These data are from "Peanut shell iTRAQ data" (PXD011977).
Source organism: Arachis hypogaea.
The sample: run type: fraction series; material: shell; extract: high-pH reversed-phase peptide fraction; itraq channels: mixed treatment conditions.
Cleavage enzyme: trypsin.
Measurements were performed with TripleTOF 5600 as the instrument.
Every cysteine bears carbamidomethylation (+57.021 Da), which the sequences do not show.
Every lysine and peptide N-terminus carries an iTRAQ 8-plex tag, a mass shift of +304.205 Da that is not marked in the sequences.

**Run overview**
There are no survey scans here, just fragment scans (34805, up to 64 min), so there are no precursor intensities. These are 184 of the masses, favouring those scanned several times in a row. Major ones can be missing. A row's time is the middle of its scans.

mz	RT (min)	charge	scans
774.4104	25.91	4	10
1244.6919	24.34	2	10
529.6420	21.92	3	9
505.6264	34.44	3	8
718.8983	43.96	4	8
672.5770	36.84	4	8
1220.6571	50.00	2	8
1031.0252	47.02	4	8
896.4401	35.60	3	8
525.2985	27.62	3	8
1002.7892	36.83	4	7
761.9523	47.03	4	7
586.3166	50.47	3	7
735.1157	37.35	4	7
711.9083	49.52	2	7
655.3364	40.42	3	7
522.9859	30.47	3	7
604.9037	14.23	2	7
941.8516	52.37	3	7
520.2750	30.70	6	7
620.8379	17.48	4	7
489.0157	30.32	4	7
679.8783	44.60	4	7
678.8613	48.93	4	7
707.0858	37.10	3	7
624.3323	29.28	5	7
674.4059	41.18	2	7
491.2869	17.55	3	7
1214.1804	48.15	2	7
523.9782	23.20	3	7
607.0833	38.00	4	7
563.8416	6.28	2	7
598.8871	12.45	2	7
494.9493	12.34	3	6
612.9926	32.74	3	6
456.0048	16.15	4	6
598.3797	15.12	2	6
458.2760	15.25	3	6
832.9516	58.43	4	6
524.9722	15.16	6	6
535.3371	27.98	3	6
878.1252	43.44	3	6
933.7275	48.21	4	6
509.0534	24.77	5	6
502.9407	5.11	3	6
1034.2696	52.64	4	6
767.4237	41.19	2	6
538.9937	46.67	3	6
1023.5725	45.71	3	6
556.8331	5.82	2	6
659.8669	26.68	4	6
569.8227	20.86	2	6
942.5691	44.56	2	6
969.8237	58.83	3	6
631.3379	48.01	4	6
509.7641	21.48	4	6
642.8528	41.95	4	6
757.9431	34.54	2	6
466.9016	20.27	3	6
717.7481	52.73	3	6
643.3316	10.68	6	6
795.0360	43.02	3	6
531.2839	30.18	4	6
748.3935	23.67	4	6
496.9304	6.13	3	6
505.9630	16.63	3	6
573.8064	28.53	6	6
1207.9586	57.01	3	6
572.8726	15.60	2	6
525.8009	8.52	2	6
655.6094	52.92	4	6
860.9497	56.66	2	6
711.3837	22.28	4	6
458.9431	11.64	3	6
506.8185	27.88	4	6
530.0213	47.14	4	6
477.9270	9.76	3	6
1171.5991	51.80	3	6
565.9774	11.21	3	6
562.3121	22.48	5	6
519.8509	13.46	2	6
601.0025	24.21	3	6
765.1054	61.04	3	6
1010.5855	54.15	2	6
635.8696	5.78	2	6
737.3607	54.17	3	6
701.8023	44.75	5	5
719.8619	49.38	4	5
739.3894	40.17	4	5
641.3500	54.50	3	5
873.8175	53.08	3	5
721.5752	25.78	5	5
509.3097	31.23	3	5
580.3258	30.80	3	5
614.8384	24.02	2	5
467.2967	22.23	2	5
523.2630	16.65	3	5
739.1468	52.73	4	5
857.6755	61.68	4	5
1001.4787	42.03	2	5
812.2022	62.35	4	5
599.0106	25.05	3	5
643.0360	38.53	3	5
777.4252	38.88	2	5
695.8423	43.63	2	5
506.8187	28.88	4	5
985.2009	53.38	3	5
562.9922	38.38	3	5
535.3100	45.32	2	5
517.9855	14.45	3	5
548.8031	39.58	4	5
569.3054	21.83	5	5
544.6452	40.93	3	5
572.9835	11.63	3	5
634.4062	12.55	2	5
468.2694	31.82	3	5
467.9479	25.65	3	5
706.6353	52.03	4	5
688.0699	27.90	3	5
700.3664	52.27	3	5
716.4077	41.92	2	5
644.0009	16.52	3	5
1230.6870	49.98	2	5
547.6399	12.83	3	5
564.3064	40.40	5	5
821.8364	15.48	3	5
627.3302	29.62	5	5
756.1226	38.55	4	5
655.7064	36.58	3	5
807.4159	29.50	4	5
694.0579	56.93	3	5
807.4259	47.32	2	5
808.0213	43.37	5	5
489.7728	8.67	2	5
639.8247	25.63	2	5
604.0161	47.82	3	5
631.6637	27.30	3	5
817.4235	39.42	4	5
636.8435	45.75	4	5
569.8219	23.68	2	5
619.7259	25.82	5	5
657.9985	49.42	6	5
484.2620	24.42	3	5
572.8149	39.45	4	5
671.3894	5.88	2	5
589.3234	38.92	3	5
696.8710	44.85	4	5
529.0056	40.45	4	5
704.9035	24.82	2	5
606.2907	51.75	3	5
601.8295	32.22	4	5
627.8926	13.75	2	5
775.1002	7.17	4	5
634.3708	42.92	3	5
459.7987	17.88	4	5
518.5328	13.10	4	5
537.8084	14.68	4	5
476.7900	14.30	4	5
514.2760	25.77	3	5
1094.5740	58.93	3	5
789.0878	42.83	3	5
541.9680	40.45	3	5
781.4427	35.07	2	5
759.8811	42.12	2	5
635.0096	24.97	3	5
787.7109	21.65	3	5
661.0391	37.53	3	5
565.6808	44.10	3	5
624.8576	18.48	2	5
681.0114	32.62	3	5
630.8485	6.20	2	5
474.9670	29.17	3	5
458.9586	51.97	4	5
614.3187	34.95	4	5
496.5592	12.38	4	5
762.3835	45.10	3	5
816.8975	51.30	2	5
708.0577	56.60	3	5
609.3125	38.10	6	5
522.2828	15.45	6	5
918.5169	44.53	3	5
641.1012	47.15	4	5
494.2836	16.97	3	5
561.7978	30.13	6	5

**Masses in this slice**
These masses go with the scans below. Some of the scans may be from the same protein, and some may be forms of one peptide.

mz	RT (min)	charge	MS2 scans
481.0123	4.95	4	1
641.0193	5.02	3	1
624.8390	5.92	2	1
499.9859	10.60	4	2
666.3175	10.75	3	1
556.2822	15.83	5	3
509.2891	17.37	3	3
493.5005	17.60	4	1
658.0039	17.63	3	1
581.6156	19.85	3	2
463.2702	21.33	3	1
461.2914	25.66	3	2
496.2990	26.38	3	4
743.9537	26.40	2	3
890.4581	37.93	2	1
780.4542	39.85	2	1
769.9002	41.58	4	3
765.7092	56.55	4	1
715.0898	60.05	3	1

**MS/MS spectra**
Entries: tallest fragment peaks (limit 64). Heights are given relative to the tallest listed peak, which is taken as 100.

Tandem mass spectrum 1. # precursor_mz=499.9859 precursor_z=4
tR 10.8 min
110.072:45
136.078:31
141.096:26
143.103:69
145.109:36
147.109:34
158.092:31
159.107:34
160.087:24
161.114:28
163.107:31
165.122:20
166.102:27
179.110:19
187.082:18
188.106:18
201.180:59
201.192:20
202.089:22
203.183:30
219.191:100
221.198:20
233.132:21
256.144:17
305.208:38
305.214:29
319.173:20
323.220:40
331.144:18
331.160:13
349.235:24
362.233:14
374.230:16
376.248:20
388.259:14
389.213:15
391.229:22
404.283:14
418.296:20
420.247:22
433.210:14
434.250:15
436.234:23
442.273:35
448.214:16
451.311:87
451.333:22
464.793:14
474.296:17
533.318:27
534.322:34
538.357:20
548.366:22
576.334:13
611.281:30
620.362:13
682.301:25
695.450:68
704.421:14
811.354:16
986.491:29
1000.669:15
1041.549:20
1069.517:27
Peptide: HLGGSDDTVEAYESGR
Est. probability: 90%
Protein: Glutaredoxin domain-containing protein (Ahy_A03g014145, A0A445DXB7)
Explained peaks:
110.072: imm. H
136.078: imm. Y
158.092: y1-NH3
160.087: y3(2+)
305.214: tag ion
319.173: y3
436.234: b6(2+)
442.273: b1
448.214: y4
611.281: y5
811.354: y7
986.491: b7
1069.517: b8-H2O

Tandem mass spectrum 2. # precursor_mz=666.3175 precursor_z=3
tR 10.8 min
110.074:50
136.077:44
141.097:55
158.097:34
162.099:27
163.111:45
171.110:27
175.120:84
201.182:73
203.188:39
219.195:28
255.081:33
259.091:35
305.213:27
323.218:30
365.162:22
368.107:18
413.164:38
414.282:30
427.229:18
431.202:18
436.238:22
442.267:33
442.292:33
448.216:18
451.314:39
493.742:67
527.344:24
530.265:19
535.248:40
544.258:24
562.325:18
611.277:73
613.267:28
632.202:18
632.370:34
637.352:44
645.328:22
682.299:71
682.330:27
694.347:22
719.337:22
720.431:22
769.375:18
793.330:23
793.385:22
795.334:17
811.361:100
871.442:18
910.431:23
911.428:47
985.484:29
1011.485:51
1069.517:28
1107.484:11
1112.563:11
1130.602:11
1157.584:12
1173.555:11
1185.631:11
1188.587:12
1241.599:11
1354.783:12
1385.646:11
Same neutral mass as scan 1, at another charge and at about the same time. Shared peaks include that scan's b1, b6(2+), y4, y5 and y7.
Peptide: HLGGSDDTVEAYESGR
Est. probability: 99%
Protein: Glutaredoxin domain-containing protein (Ahy_A03g014145, A0A445DXB7)
Explained peaks:
110.074: imm. H
136.077: imm. Y
175.120: y1
305.213: tag ion
414.282: a1
427.229: b6-H2O(2+)
436.238: b6(2+)
442.267: b1
448.216: y4
493.742: b7(2+)
611.277: y5
811.361: y7
871.442: b6
910.431: y8
1011.485: y9
1069.517: b8-H2O

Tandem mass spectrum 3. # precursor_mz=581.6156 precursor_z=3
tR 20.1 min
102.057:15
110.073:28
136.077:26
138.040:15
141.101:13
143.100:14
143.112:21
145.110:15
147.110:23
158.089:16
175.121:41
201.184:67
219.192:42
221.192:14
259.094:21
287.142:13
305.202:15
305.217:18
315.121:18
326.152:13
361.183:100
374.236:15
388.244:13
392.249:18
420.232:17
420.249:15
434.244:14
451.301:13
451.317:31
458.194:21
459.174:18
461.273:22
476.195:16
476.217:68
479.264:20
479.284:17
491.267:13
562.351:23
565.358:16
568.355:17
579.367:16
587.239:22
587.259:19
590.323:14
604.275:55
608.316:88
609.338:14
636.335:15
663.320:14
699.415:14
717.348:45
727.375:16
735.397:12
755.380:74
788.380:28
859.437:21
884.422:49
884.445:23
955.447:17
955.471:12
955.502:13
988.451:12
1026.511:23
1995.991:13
Peptide: SSEFEAAIQN[Deamidated]GER
Est. probability: 99%
Protein: Sec16 Sec23-binding domain-containing protein (Ahy_A03g016018, A0A445E1Z9)
Explained peaks:
102.057: imm. E
175.121: y1
361.183: y3
392.249: b1
458.194: y4-H2O
461.273: b2-H2O
476.217: y4
479.284: b2
587.239: y5-NH3
604.275: y5
608.316: b3
717.348: y6
755.380: b4
788.380: y7
859.437: y8
884.422: b5
955.471: b6
988.451: y9
1026.511: b7

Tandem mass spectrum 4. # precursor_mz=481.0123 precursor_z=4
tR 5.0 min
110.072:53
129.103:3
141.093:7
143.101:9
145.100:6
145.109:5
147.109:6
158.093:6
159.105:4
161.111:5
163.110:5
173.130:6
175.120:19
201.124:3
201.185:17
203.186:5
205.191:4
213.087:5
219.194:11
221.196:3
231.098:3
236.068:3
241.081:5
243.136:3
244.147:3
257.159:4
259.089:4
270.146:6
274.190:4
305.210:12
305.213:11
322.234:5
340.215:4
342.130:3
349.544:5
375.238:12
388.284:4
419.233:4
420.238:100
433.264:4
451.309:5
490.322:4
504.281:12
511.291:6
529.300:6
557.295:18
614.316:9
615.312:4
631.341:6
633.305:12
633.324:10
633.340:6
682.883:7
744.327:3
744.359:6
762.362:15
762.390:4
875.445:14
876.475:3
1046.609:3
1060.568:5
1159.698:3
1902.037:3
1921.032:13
Peptide: DHGKLEEETVR
Est. probability: 99%
Protein: Uridine 5'-monophosphate synthase (Ahy_B04g071909, A0A444ZLZ9)
Explained peaks:
110.072: imm. H
158.093: y1-NH3
175.120: y1
201.124: int(TV)
213.087: int(ET-H2O)
231.098: int(ET)
243.136: int(LE)
257.159: y2-NH3
270.146: b2-H2O(2+)
274.190: y2
305.213: tag ion
349.544: b4(3+)
375.238: y3
420.238: b1
504.281: y4
529.300: a2
557.295: b2
614.316: b3
615.312: y5-H2O
633.324: y5
682.883: y9(2+)
744.359: y6-H2O
762.362: y6
875.445: y7
1046.609: b4
1159.698: b5

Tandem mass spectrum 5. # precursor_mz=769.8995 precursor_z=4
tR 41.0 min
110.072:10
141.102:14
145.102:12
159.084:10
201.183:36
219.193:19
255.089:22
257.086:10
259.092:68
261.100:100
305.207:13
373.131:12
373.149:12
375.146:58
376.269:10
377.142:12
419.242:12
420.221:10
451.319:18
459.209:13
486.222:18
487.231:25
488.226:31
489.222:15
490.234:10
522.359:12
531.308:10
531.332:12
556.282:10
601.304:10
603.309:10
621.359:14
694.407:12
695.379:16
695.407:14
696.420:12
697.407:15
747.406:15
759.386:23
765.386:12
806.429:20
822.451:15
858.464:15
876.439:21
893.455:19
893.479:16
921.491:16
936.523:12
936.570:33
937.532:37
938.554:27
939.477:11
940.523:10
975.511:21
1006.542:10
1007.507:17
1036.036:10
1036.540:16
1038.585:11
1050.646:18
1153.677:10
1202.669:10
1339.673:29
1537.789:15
Peptide: ASASGSQLGPSEVYVHNLVTEDGLVSR
Est. probability: 90%
Protein: Sec16 Sec23-binding domain-containing protein (Ahy_A03g016018, A0A445E1Z9)
Explained peaks:
110.072: imm. H
531.332: y5
621.359: b4
747.406: b6-H2O
765.386: precursor-H2O(4+)
876.439: y8
893.455: b7
975.511: y9
1006.542: b8
1007.507: y18(2+)
1036.036: y19(2+)
1036.540: y19(2+) 13C
1339.673: y12

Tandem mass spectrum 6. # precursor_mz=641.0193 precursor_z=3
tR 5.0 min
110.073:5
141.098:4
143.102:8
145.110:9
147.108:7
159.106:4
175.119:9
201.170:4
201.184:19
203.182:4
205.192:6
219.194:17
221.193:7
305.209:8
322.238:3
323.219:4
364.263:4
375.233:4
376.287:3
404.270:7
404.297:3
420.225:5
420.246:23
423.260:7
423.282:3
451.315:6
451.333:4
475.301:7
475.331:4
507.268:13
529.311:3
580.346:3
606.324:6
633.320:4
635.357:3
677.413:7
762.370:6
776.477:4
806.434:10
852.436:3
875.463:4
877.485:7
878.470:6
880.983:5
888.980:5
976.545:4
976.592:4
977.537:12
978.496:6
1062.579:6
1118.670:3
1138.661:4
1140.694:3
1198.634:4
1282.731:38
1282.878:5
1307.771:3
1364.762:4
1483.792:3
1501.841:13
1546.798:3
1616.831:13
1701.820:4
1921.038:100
The same neutral mass as scan 4, in a different charge state and at about the same time. The peaks in common include that scan's b1, y1, y3, y5, y6 and y7.
Peptide: DHGKLEEETVR
Est. probability: 99%
Protein: Uridine 5'-monophosphate synthase (Ahy_B04g071909, A0A444ZLZ9)
Explained peaks:
110.073: imm. H
175.119: y1
375.233: y3
420.246: b1
529.311: a2
580.346: b5(2+)
633.320: y5
635.357: precursor-NH3(3+)
762.370: y6
875.463: y7
1307.771: y8
1364.762: y9
1483.792: y10-H2O
1501.841: y10

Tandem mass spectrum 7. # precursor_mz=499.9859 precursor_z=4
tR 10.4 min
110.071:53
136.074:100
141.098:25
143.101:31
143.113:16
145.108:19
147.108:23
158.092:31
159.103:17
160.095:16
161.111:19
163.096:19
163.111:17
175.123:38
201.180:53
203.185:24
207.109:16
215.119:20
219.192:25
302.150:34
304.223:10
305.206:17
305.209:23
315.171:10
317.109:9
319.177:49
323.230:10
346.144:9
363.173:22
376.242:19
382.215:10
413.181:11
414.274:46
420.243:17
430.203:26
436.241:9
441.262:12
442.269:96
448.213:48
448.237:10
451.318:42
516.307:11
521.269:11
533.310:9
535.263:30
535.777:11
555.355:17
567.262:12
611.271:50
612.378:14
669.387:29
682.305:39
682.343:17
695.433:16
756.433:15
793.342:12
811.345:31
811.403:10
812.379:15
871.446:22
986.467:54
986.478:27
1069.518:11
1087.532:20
Same precursor as scan 1 and at about the same time. Shared peaks include scan 1's b1, b7, y3, y4, y5 and y7.
Peptide: HLGGSDDTVEAYESGR
Est. probability: 99%
Protein: Glutaredoxin domain-containing protein (Ahy_A03g014145, A0A445DXB7)
Explained peaks:
110.071: imm. H
136.074: imm. Y
158.092: y1-NH3
302.150: y3-NH3
305.209: tag ion
317.109: int(GGSD)
319.177: y3
414.274: a1
430.203: y4-H2O
442.269: b1
448.213: y4
535.263: b8-H2O(2+)
555.355: b2
611.271: y5
612.378: b3
669.387: b4
682.305: y6
756.433: b5
793.342: y7-H2O
811.345: y7
871.446: b6
986.478: b7
1069.518: b8-H2O
1087.532: b8

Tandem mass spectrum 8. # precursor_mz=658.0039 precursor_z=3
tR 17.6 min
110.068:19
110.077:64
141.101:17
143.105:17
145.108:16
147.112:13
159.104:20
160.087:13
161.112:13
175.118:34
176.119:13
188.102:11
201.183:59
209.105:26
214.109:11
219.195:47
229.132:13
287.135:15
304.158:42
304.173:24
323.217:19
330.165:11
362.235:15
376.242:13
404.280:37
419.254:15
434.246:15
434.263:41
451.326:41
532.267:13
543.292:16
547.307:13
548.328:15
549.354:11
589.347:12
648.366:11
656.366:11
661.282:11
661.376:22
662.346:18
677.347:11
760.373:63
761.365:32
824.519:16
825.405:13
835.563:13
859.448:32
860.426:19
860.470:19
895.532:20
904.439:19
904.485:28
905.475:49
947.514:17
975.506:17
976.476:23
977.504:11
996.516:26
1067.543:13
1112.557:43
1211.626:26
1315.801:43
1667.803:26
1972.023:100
Peptide: ELNQDAHVVELDER selected as M+1
Est. probability: 99%
Protein: Glutaredoxin domain-containing protein (Ahy_A03g014145, A0A445DXB7)
Explained peaks:
175.118: y1
287.135: y2-NH3
304.158: y2
434.263: b1
532.267: y4
661.376: b3
760.373: y6
859.448: y7
904.485: b5
975.506: b6
996.516: y8
1067.543: y9
1112.557: b7
1211.626: b8

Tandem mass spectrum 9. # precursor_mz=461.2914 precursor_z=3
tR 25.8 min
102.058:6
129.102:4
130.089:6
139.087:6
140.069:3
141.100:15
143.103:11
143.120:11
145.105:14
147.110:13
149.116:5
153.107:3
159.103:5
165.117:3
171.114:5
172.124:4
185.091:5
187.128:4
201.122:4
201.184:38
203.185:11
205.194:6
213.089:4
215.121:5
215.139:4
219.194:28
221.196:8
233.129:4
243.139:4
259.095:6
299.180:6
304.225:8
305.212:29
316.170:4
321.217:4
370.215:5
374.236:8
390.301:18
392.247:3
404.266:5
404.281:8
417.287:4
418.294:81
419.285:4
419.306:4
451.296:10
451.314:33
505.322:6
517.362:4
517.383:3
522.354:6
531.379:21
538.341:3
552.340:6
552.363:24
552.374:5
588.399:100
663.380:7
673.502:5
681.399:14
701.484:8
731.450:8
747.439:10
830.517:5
Peptide: LLGIETK
Est. probability: 90%
Protein: Glutaredoxin domain-containing protein (Ahy_A03g014145, A0A445DXB7)
Explained peaks:
171.114: int(LG)
305.212: tag ion
390.301: a1
418.294: b1
451.314: y1
531.379: b2
552.363: y2
588.399: b3
681.399: y3
701.484: b4
830.517: b5

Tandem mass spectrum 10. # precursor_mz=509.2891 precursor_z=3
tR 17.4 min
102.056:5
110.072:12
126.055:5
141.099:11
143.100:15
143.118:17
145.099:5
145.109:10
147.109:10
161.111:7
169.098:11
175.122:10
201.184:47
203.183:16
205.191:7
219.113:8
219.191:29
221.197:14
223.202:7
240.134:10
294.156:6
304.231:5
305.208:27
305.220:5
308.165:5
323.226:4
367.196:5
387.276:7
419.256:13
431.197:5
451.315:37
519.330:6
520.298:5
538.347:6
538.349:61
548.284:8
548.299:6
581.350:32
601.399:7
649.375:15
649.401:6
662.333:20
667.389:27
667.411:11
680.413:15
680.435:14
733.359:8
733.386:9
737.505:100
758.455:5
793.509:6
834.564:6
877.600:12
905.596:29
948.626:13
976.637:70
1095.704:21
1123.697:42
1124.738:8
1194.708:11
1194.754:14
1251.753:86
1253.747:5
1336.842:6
Peptide: NENALVGHLVR
Est. probability: 99%
Protein: Sec16 Sec23-binding domain-containing protein (Ahy_A03g016018, A0A445E1Z9)
Explained peaks:
102.056: imm. E
110.072: imm. H
175.122: y1
387.276: y3
419.256: b1
520.298: a2
548.299: b2
581.350: y5
662.333: b3
667.389: b10-H2O(2+)
680.413: y6
733.386: b4
793.509: y7

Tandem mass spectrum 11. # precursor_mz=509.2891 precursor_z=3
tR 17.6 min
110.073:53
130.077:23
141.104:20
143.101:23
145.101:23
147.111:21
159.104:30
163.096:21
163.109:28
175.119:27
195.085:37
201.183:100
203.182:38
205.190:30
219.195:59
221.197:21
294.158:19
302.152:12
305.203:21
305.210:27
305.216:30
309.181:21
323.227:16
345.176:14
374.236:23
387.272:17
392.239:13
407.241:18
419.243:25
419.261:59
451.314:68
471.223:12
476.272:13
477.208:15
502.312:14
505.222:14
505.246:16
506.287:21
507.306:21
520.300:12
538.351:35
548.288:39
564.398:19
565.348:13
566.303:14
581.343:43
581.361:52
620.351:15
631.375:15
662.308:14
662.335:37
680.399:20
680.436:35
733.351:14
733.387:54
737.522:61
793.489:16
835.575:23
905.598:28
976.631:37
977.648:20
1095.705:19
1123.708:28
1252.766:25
Same precursor as scan 10 and at about the same time. Shared peaks include that scan's b1, b2, b3, b4, y1, y3 and y5.
Peptide: NENALVGHLVR
Est. probability: 98%
Protein: Sec16 Sec23-binding domain-containing protein (Ahy_A03g016018, A0A445E1Z9)
Explained peaks:
110.073: imm. H
175.119: y1
294.158: int(VGH)
305.210: tag ion
387.272: y3
407.241: int(LVGH)
419.261: b1
507.306: y4-NH3
520.300: a2
548.288: b2
581.343: y5
662.335: b3
733.387: b4
793.489: y7

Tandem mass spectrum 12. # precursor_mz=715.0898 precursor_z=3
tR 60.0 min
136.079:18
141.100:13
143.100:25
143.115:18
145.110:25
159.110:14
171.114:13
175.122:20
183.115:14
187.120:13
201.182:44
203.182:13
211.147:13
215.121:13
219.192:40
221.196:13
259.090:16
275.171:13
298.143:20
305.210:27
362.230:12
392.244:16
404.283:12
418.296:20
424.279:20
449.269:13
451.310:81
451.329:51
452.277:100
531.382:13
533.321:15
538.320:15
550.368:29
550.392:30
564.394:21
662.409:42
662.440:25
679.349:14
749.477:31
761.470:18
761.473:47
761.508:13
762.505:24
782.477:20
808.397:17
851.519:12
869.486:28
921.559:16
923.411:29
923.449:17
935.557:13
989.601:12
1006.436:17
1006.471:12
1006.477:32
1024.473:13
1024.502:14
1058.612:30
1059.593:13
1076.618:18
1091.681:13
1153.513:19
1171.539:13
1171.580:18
Peptide: FPLVLDSVVSTMVK
Est. probability: 99%
Protein: Tyrosinase copper-binding domain-containing protein (Ahy_B10g101019, A0A444WYK0)
Explained peaks:
305.210: tag ion
424.279: a1
451.310: y1
452.277: b1
538.320: int(PLVLD)
550.392: y2
662.409: b3
761.473: b4
782.477: y4
869.486: y5
989.601: b6
1058.612: b7-H2O
1076.618: b7
Probably mixed in: SGETEDTFIADLSVGLATGQIK [z=4] - y2 564.394, b4 679.349, y4 749.477, y6 921.559, b6 923.411

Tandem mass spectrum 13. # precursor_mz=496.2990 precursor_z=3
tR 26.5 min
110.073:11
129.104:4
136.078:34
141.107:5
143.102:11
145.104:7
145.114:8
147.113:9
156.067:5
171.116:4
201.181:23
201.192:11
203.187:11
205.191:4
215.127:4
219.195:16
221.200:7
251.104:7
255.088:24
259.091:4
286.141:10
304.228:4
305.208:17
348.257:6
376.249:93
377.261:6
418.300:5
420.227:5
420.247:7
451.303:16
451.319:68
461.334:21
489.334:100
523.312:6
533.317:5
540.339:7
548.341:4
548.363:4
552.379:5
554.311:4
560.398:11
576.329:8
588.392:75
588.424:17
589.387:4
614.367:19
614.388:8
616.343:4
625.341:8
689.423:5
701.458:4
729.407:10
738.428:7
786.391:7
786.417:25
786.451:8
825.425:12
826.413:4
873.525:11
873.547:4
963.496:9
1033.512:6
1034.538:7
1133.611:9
Peptide: ALVLGDYK
Est. probability: 99%
Protein: Sec16 Sec23-binding domain-containing protein (Ahy_A03g016018, A0A445E1Z9)
Explained peaks:
136.078: imm. Y
286.141: int(LGD)
348.257: a1
376.249: b1
451.319: y1
461.334: a2
489.334: b2
560.398: a3
588.392: b3
614.388: y2
729.407: y3
786.417: y4
873.525: b6

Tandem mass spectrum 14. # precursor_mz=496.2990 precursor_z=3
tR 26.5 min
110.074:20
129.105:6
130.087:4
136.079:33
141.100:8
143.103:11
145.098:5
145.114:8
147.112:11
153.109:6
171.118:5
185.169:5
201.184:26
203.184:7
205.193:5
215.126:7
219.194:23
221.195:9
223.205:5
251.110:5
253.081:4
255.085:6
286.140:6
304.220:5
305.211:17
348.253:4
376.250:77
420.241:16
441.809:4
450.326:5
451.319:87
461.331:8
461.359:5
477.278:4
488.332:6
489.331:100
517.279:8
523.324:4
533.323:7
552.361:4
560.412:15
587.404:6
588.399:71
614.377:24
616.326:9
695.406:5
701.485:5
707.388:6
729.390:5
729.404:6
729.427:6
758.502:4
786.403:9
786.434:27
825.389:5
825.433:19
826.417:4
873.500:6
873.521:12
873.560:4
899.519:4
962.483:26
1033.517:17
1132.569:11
The same precursor as scan 13 and at about the same time. Shared peaks include scan 13's b1, b2, b3, b6, y1, y2, y3 and y4.
Peptide: ALVLGDYK
Est. probability: 99%
Protein: Sec16 Sec23-binding domain-containing protein (Ahy_A03g016018, A0A445E1Z9)
Explained peaks:
286.140: int(LGD)
305.211: tag ion
348.253: a1
376.250: b1
451.319: y1
461.331: a2
489.331: b2
560.412: a3
588.399: b3
614.377: y2
701.485: b4
729.404: y3
758.502: b5
786.434: y4
873.521: b6
899.519: y5

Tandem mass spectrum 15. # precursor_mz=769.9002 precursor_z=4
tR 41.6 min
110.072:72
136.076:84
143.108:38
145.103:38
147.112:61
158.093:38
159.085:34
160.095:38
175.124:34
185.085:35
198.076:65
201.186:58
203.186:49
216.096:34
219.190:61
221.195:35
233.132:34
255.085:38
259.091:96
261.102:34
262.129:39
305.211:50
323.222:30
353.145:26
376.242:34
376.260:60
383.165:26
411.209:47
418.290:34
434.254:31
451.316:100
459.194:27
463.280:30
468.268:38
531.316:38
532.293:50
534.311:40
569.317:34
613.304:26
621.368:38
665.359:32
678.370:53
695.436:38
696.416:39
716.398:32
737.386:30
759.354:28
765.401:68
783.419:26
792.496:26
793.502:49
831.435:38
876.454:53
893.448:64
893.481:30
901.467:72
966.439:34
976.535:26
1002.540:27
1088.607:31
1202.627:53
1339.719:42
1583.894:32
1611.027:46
Peptide: ASASGSQLGPSEVYVHNLVTEDGLVSR
Est. probability: 90%
Protein: Sec16 Sec23-binding domain-containing protein (Ahy_A03g016018, A0A445E1Z9)
Explained peaks:
110.072: imm. H
136.076: imm. Y
158.093: y1-NH3
216.096: int(ASG)
305.211: tag ion
463.280: b2
531.316: y5
534.311: b3
678.370: b5
765.401: b6
876.454: y8
893.448: b7
1088.607: y10
1202.627: y11
1339.719: y12

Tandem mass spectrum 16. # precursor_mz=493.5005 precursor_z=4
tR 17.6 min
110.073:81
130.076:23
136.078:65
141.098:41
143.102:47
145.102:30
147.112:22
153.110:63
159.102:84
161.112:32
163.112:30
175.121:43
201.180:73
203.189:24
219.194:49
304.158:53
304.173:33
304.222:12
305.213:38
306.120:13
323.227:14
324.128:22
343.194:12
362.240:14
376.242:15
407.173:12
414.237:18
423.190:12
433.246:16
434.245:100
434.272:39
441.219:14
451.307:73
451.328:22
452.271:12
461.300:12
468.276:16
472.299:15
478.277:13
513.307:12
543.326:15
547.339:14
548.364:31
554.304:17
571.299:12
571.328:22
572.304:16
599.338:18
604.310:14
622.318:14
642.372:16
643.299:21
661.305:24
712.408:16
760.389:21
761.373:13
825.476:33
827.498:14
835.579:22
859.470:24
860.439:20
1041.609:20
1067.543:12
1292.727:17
Peptide: ELNQDAHVVELDER
Est. probability: 90%
Protein: Glutaredoxin domain-containing protein (Ahy_A03g014145, A0A445DXB7)
Explained peaks:
110.073: imm. H
175.121: y1
304.158: y2
305.213: tag ion
547.339: b2
643.299: y5-H2O
661.305: y5
760.389: y6
1067.543: y9

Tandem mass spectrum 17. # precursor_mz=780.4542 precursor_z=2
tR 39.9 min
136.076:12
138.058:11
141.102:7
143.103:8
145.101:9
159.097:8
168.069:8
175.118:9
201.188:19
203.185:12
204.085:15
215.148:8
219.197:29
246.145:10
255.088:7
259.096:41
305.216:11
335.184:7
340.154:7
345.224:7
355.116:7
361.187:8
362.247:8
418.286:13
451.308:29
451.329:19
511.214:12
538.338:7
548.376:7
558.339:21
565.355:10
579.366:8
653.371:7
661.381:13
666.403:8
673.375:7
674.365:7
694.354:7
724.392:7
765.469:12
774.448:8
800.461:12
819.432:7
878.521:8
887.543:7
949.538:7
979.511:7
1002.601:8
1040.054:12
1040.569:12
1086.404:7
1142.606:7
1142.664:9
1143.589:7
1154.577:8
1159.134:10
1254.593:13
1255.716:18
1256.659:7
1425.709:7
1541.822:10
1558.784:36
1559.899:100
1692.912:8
Peptide: IQDILN[Deamidated]NIVGR
Est. probability: 50%
Protein: Glutaredoxin domain-containing protein (Ahy_A03g014145, A0A445DXB7), if the peptide is right
Explained peaks:
175.118: y1
558.339: y5
661.381: b3
673.375: y6
887.543: b5
1142.606: y10
1559.899: precursor

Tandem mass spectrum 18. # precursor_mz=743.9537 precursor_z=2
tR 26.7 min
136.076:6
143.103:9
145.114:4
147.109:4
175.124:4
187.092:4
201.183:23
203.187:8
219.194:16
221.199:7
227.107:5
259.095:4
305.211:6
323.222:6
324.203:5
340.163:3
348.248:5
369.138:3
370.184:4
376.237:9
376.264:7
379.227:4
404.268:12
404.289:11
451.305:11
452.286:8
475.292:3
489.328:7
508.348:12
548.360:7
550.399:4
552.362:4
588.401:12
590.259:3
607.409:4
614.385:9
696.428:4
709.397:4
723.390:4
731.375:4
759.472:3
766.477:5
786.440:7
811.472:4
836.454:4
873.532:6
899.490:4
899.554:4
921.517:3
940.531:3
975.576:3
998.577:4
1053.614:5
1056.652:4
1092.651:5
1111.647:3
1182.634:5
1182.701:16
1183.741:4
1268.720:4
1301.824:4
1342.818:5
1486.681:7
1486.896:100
Same neutral mass as scan 13, in a different charge state and at about the same time. Recurring here: that scan's b2, b3, b6 and y2.
Peptide: ALVLGDYK
Est. probability: 90%
Protein: Sec16 Sec23-binding domain-containing protein (Ahy_A03g016018, A0A445E1Z9)
Explained peaks:
136.076: imm. Y
305.211: tag ion
489.328: b2
588.401: b3
614.385: y2
786.440: y4
873.532: b6
998.577: y6
1111.647: y7
1486.896: precursor

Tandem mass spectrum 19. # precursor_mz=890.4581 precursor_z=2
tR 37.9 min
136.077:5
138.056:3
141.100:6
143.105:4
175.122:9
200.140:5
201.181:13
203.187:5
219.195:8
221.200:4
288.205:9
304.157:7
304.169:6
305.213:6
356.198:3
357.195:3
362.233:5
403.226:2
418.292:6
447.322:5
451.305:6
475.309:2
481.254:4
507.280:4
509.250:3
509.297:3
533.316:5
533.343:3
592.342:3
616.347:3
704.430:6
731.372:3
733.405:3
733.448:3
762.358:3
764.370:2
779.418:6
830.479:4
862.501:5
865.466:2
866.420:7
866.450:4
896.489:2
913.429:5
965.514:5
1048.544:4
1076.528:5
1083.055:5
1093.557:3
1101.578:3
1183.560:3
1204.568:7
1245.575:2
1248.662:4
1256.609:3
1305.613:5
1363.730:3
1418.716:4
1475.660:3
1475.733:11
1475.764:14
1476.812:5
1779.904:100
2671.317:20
Peptide: GITQYYAFVEER
Est. probability: 99%
Protein: RNA helicase (Ahy_B04g071986, A0A444ZM60)
Explained peaks:
136.077: imm. Y
175.122: y1
304.157: y2
305.213: tag ion
362.233: b1
447.322: a2
475.309: b2
704.430: b4
913.429: y7
1101.578: b7
1204.568: y9
1248.662: b8
1305.613: y10
1418.716: y11

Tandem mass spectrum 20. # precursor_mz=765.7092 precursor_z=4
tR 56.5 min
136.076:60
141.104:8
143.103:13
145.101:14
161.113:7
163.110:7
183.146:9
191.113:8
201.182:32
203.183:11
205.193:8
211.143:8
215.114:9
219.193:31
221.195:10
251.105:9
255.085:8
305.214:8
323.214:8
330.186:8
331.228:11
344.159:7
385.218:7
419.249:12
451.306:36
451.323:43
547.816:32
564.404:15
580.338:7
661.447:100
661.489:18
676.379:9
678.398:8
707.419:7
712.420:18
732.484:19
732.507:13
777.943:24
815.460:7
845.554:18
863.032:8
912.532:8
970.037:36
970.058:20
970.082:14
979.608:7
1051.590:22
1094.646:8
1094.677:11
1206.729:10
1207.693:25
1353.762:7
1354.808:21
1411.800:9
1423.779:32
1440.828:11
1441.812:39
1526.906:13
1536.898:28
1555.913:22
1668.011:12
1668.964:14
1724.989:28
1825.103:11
Peptide: NKQDLFSLLGVDYIIAPLK
Est. probability: 99%
Protein: transaldolase (Ahy_B01g053827, A0A445ASR2)
Explained peaks:
136.076: imm. Y
183.146: int(PL-CO)
211.143: int(PL)
331.228: y3(2+)
419.249: b1
451.323: y1
547.816: b4(2+)
564.404: y2
661.447: y3
712.420: b7-H2O(2+)
732.484: y4
777.943: b8(2+)
845.554: y5
912.532: b11(2+)
970.058: b12(2+)
979.608: b3
1051.590: b13(2+)
1094.646: b4
1207.693: b5
1354.808: b6
1423.779: b7-H2O
1441.812: b7
1536.898: b8-H2O
1668.011: b9
1724.989: b10

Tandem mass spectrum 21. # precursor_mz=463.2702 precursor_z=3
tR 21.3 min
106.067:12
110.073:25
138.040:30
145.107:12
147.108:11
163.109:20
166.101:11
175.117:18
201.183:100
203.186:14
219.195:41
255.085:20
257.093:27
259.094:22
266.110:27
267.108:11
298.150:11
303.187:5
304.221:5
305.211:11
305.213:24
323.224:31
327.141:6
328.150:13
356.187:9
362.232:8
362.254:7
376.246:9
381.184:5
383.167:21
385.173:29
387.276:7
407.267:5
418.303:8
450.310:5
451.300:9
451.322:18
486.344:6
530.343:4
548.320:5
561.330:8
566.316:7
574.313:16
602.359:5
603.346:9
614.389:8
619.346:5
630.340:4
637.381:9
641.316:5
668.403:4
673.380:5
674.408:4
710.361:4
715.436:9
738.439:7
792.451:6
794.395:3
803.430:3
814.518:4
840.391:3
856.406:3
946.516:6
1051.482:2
Peptide: GPDVTQVLVR
Est. probability: 90%
Protein: Plant UBX domain-containing protein (Ahy_B09g097346, A0A444XPI5)
Explained peaks:
175.117: y1
305.211: tag ion
362.232: b1
387.276: y3
486.344: y4
574.313: b3
614.389: y5
673.380: b4
715.436: y6
814.518: y7

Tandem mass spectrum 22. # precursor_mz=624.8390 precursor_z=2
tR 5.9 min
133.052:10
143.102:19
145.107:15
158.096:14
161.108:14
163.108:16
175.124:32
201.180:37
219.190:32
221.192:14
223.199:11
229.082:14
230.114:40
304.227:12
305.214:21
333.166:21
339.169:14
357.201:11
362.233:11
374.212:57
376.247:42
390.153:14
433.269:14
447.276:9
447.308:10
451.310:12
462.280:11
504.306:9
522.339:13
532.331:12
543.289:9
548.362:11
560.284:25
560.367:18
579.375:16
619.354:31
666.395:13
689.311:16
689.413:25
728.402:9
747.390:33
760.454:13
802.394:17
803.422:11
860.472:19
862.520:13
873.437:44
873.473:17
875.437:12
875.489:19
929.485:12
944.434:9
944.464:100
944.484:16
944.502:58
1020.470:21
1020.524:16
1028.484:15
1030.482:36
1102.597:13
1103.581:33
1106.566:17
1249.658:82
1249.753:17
Peptide: AALEADQAR
Est. probability: 99%
Protein: Plant UBX domain-containing protein (Ahy_B09g097346, A0A444XPI5)
Explained peaks:
374.212: y3
376.247: b1
447.276: b2
560.284: y5
560.367: b3
689.311: y6
689.413: b4
760.454: b5
802.394: y7
873.437: y8
875.489: b6

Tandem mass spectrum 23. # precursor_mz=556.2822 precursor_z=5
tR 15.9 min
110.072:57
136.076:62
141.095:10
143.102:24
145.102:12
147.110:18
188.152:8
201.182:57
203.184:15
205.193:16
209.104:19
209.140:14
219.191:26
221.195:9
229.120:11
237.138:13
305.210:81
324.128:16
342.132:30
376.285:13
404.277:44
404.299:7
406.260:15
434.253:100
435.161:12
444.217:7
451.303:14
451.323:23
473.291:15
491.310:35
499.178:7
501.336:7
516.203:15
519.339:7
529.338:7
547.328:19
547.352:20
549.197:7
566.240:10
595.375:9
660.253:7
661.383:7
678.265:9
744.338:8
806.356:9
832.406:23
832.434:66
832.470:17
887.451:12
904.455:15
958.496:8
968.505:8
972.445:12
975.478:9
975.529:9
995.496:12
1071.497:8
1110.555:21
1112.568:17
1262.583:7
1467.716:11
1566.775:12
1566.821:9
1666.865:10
Relative to scan 16, this peptide measures about 806.40 Da heavier. Moved by the same mass: scan 16's y2 to 1110.555 (y7 here), y5 to 1467.716 (y10 here), y6 to 1566.775 (y11 here).
Peptide: ELNQDAHVVELDERDDGSK
Est. probability: 99%
Protein: Glutaredoxin domain-containing protein (Ahy_A03g014145, A0A445DXB7)
Explained peaks:
110.072: imm. H
305.210: tag ion
324.128: int(DAH)
406.260: a1
434.253: b1
451.323: y1
516.203: int(DERD)
519.339: a2
529.338: b2-H2O
595.375: y3
661.383: b3
887.451: b5-NH3
904.455: b5
958.496: b6-NH3
968.505: b14-NH3(2+)
1110.555: y7
1112.568: b7
1467.716: y10
1566.775: y11

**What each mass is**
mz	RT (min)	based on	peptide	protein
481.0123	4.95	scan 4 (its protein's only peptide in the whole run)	DHGKLEEETVR	Uridine 5'-monophosphate synthase (A0A444ZLZ9) (rests on one peptide)
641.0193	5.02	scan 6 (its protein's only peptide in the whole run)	DHGKLEEETVR	Uridine 5'-monophosphate synthase (A0A444ZLZ9) (rests on one peptide)
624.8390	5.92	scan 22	AALEADQAR	Plant UBX domain-containing protein (A0A444XPI5)
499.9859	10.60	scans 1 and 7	HLGGSDDTVEAYESGR	Glutaredoxin domain-containing protein (A0A445DXB7)
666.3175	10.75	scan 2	HLGGSDDTVEAYESGR	Glutaredoxin domain-containing protein (A0A445DXB7)
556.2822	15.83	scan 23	ELNQDAHVVELDERDDGSK	Glutaredoxin domain-containing protein (A0A445DXB7)
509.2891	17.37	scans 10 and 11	NENALVGHLVR	Sec16 Sec23-binding domain-containing protein (A0A445E1Z9)
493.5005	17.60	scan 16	ELNQDAHVVELDER	Glutaredoxin domain-containing protein (A0A445DXB7)
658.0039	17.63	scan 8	ELNQDAHVVELDER selected as M+1	Glutaredoxin domain-containing protein (A0A445DXB7)
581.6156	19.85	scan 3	SSEFEAAIQN[Deamidated]GER	Sec16 Sec23-binding domain-containing protein (A0A445E1Z9)
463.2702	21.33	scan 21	GPDVTQVLVR	Plant UBX domain-containing protein (A0A444XPI5)
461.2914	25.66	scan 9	LLGIETK	Glutaredoxin domain-containing protein (A0A445DXB7)
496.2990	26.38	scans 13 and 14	ALVLGDYK	Sec16 Sec23-binding domain-containing protein (A0A445E1Z9)
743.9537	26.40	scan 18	ALVLGDYK	Sec16 Sec23-binding domain-containing protein (A0A445E1Z9)
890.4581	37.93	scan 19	GITQYYAFVEER	RNA helicase (A0A444ZM60)
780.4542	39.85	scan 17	IQDILN[Deamidated]NIVGR (only a guess)	Glutaredoxin domain-containing protein (A0A445DXB7), if the peptide is right
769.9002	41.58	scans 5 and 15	ASASGSQLGPSEVYVHNLVTEDGLVSR	Sec16 Sec23-binding domain-containing protein (A0A445E1Z9)
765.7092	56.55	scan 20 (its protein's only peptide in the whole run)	NKQDLFSLLGVDYIIAPLK	transaldolase (A0A445ASR2) (rests on one peptide)
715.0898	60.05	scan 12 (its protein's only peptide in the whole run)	FPLVLDSVVSTMVK	Tyrosinase copper-binding domain-containing protein (A0A444WYK0) (rests on one peptide)

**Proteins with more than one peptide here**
- Scans 1, 2, 7, 8, 9, 16 and 23: 4 peptides of Glutaredoxin domain-containing protein (Ahy_A03g014145, A0A445DXB7). These scans cover residues 64-82, 105-120 and 124-130 of its 135 residues. Scan 17 may belong here too.
- Scans 3, 5, 10, 11, 13, 14, 15 and 18: 4 peptides of Sec16 Sec23-binding domain-containing protein (Ahy_A03g016018, A0A445E1Z9). These scans cover residues 110-120, 381-420 and 569-576 of its 1117 residues.
- Scans 21 and 22: 2 peptides of Plant UBX domain-containing protein (Ahy_B09g097346, A0A444XPI5). These scans cover residues 325-333 and 394-403 of its 475 residues.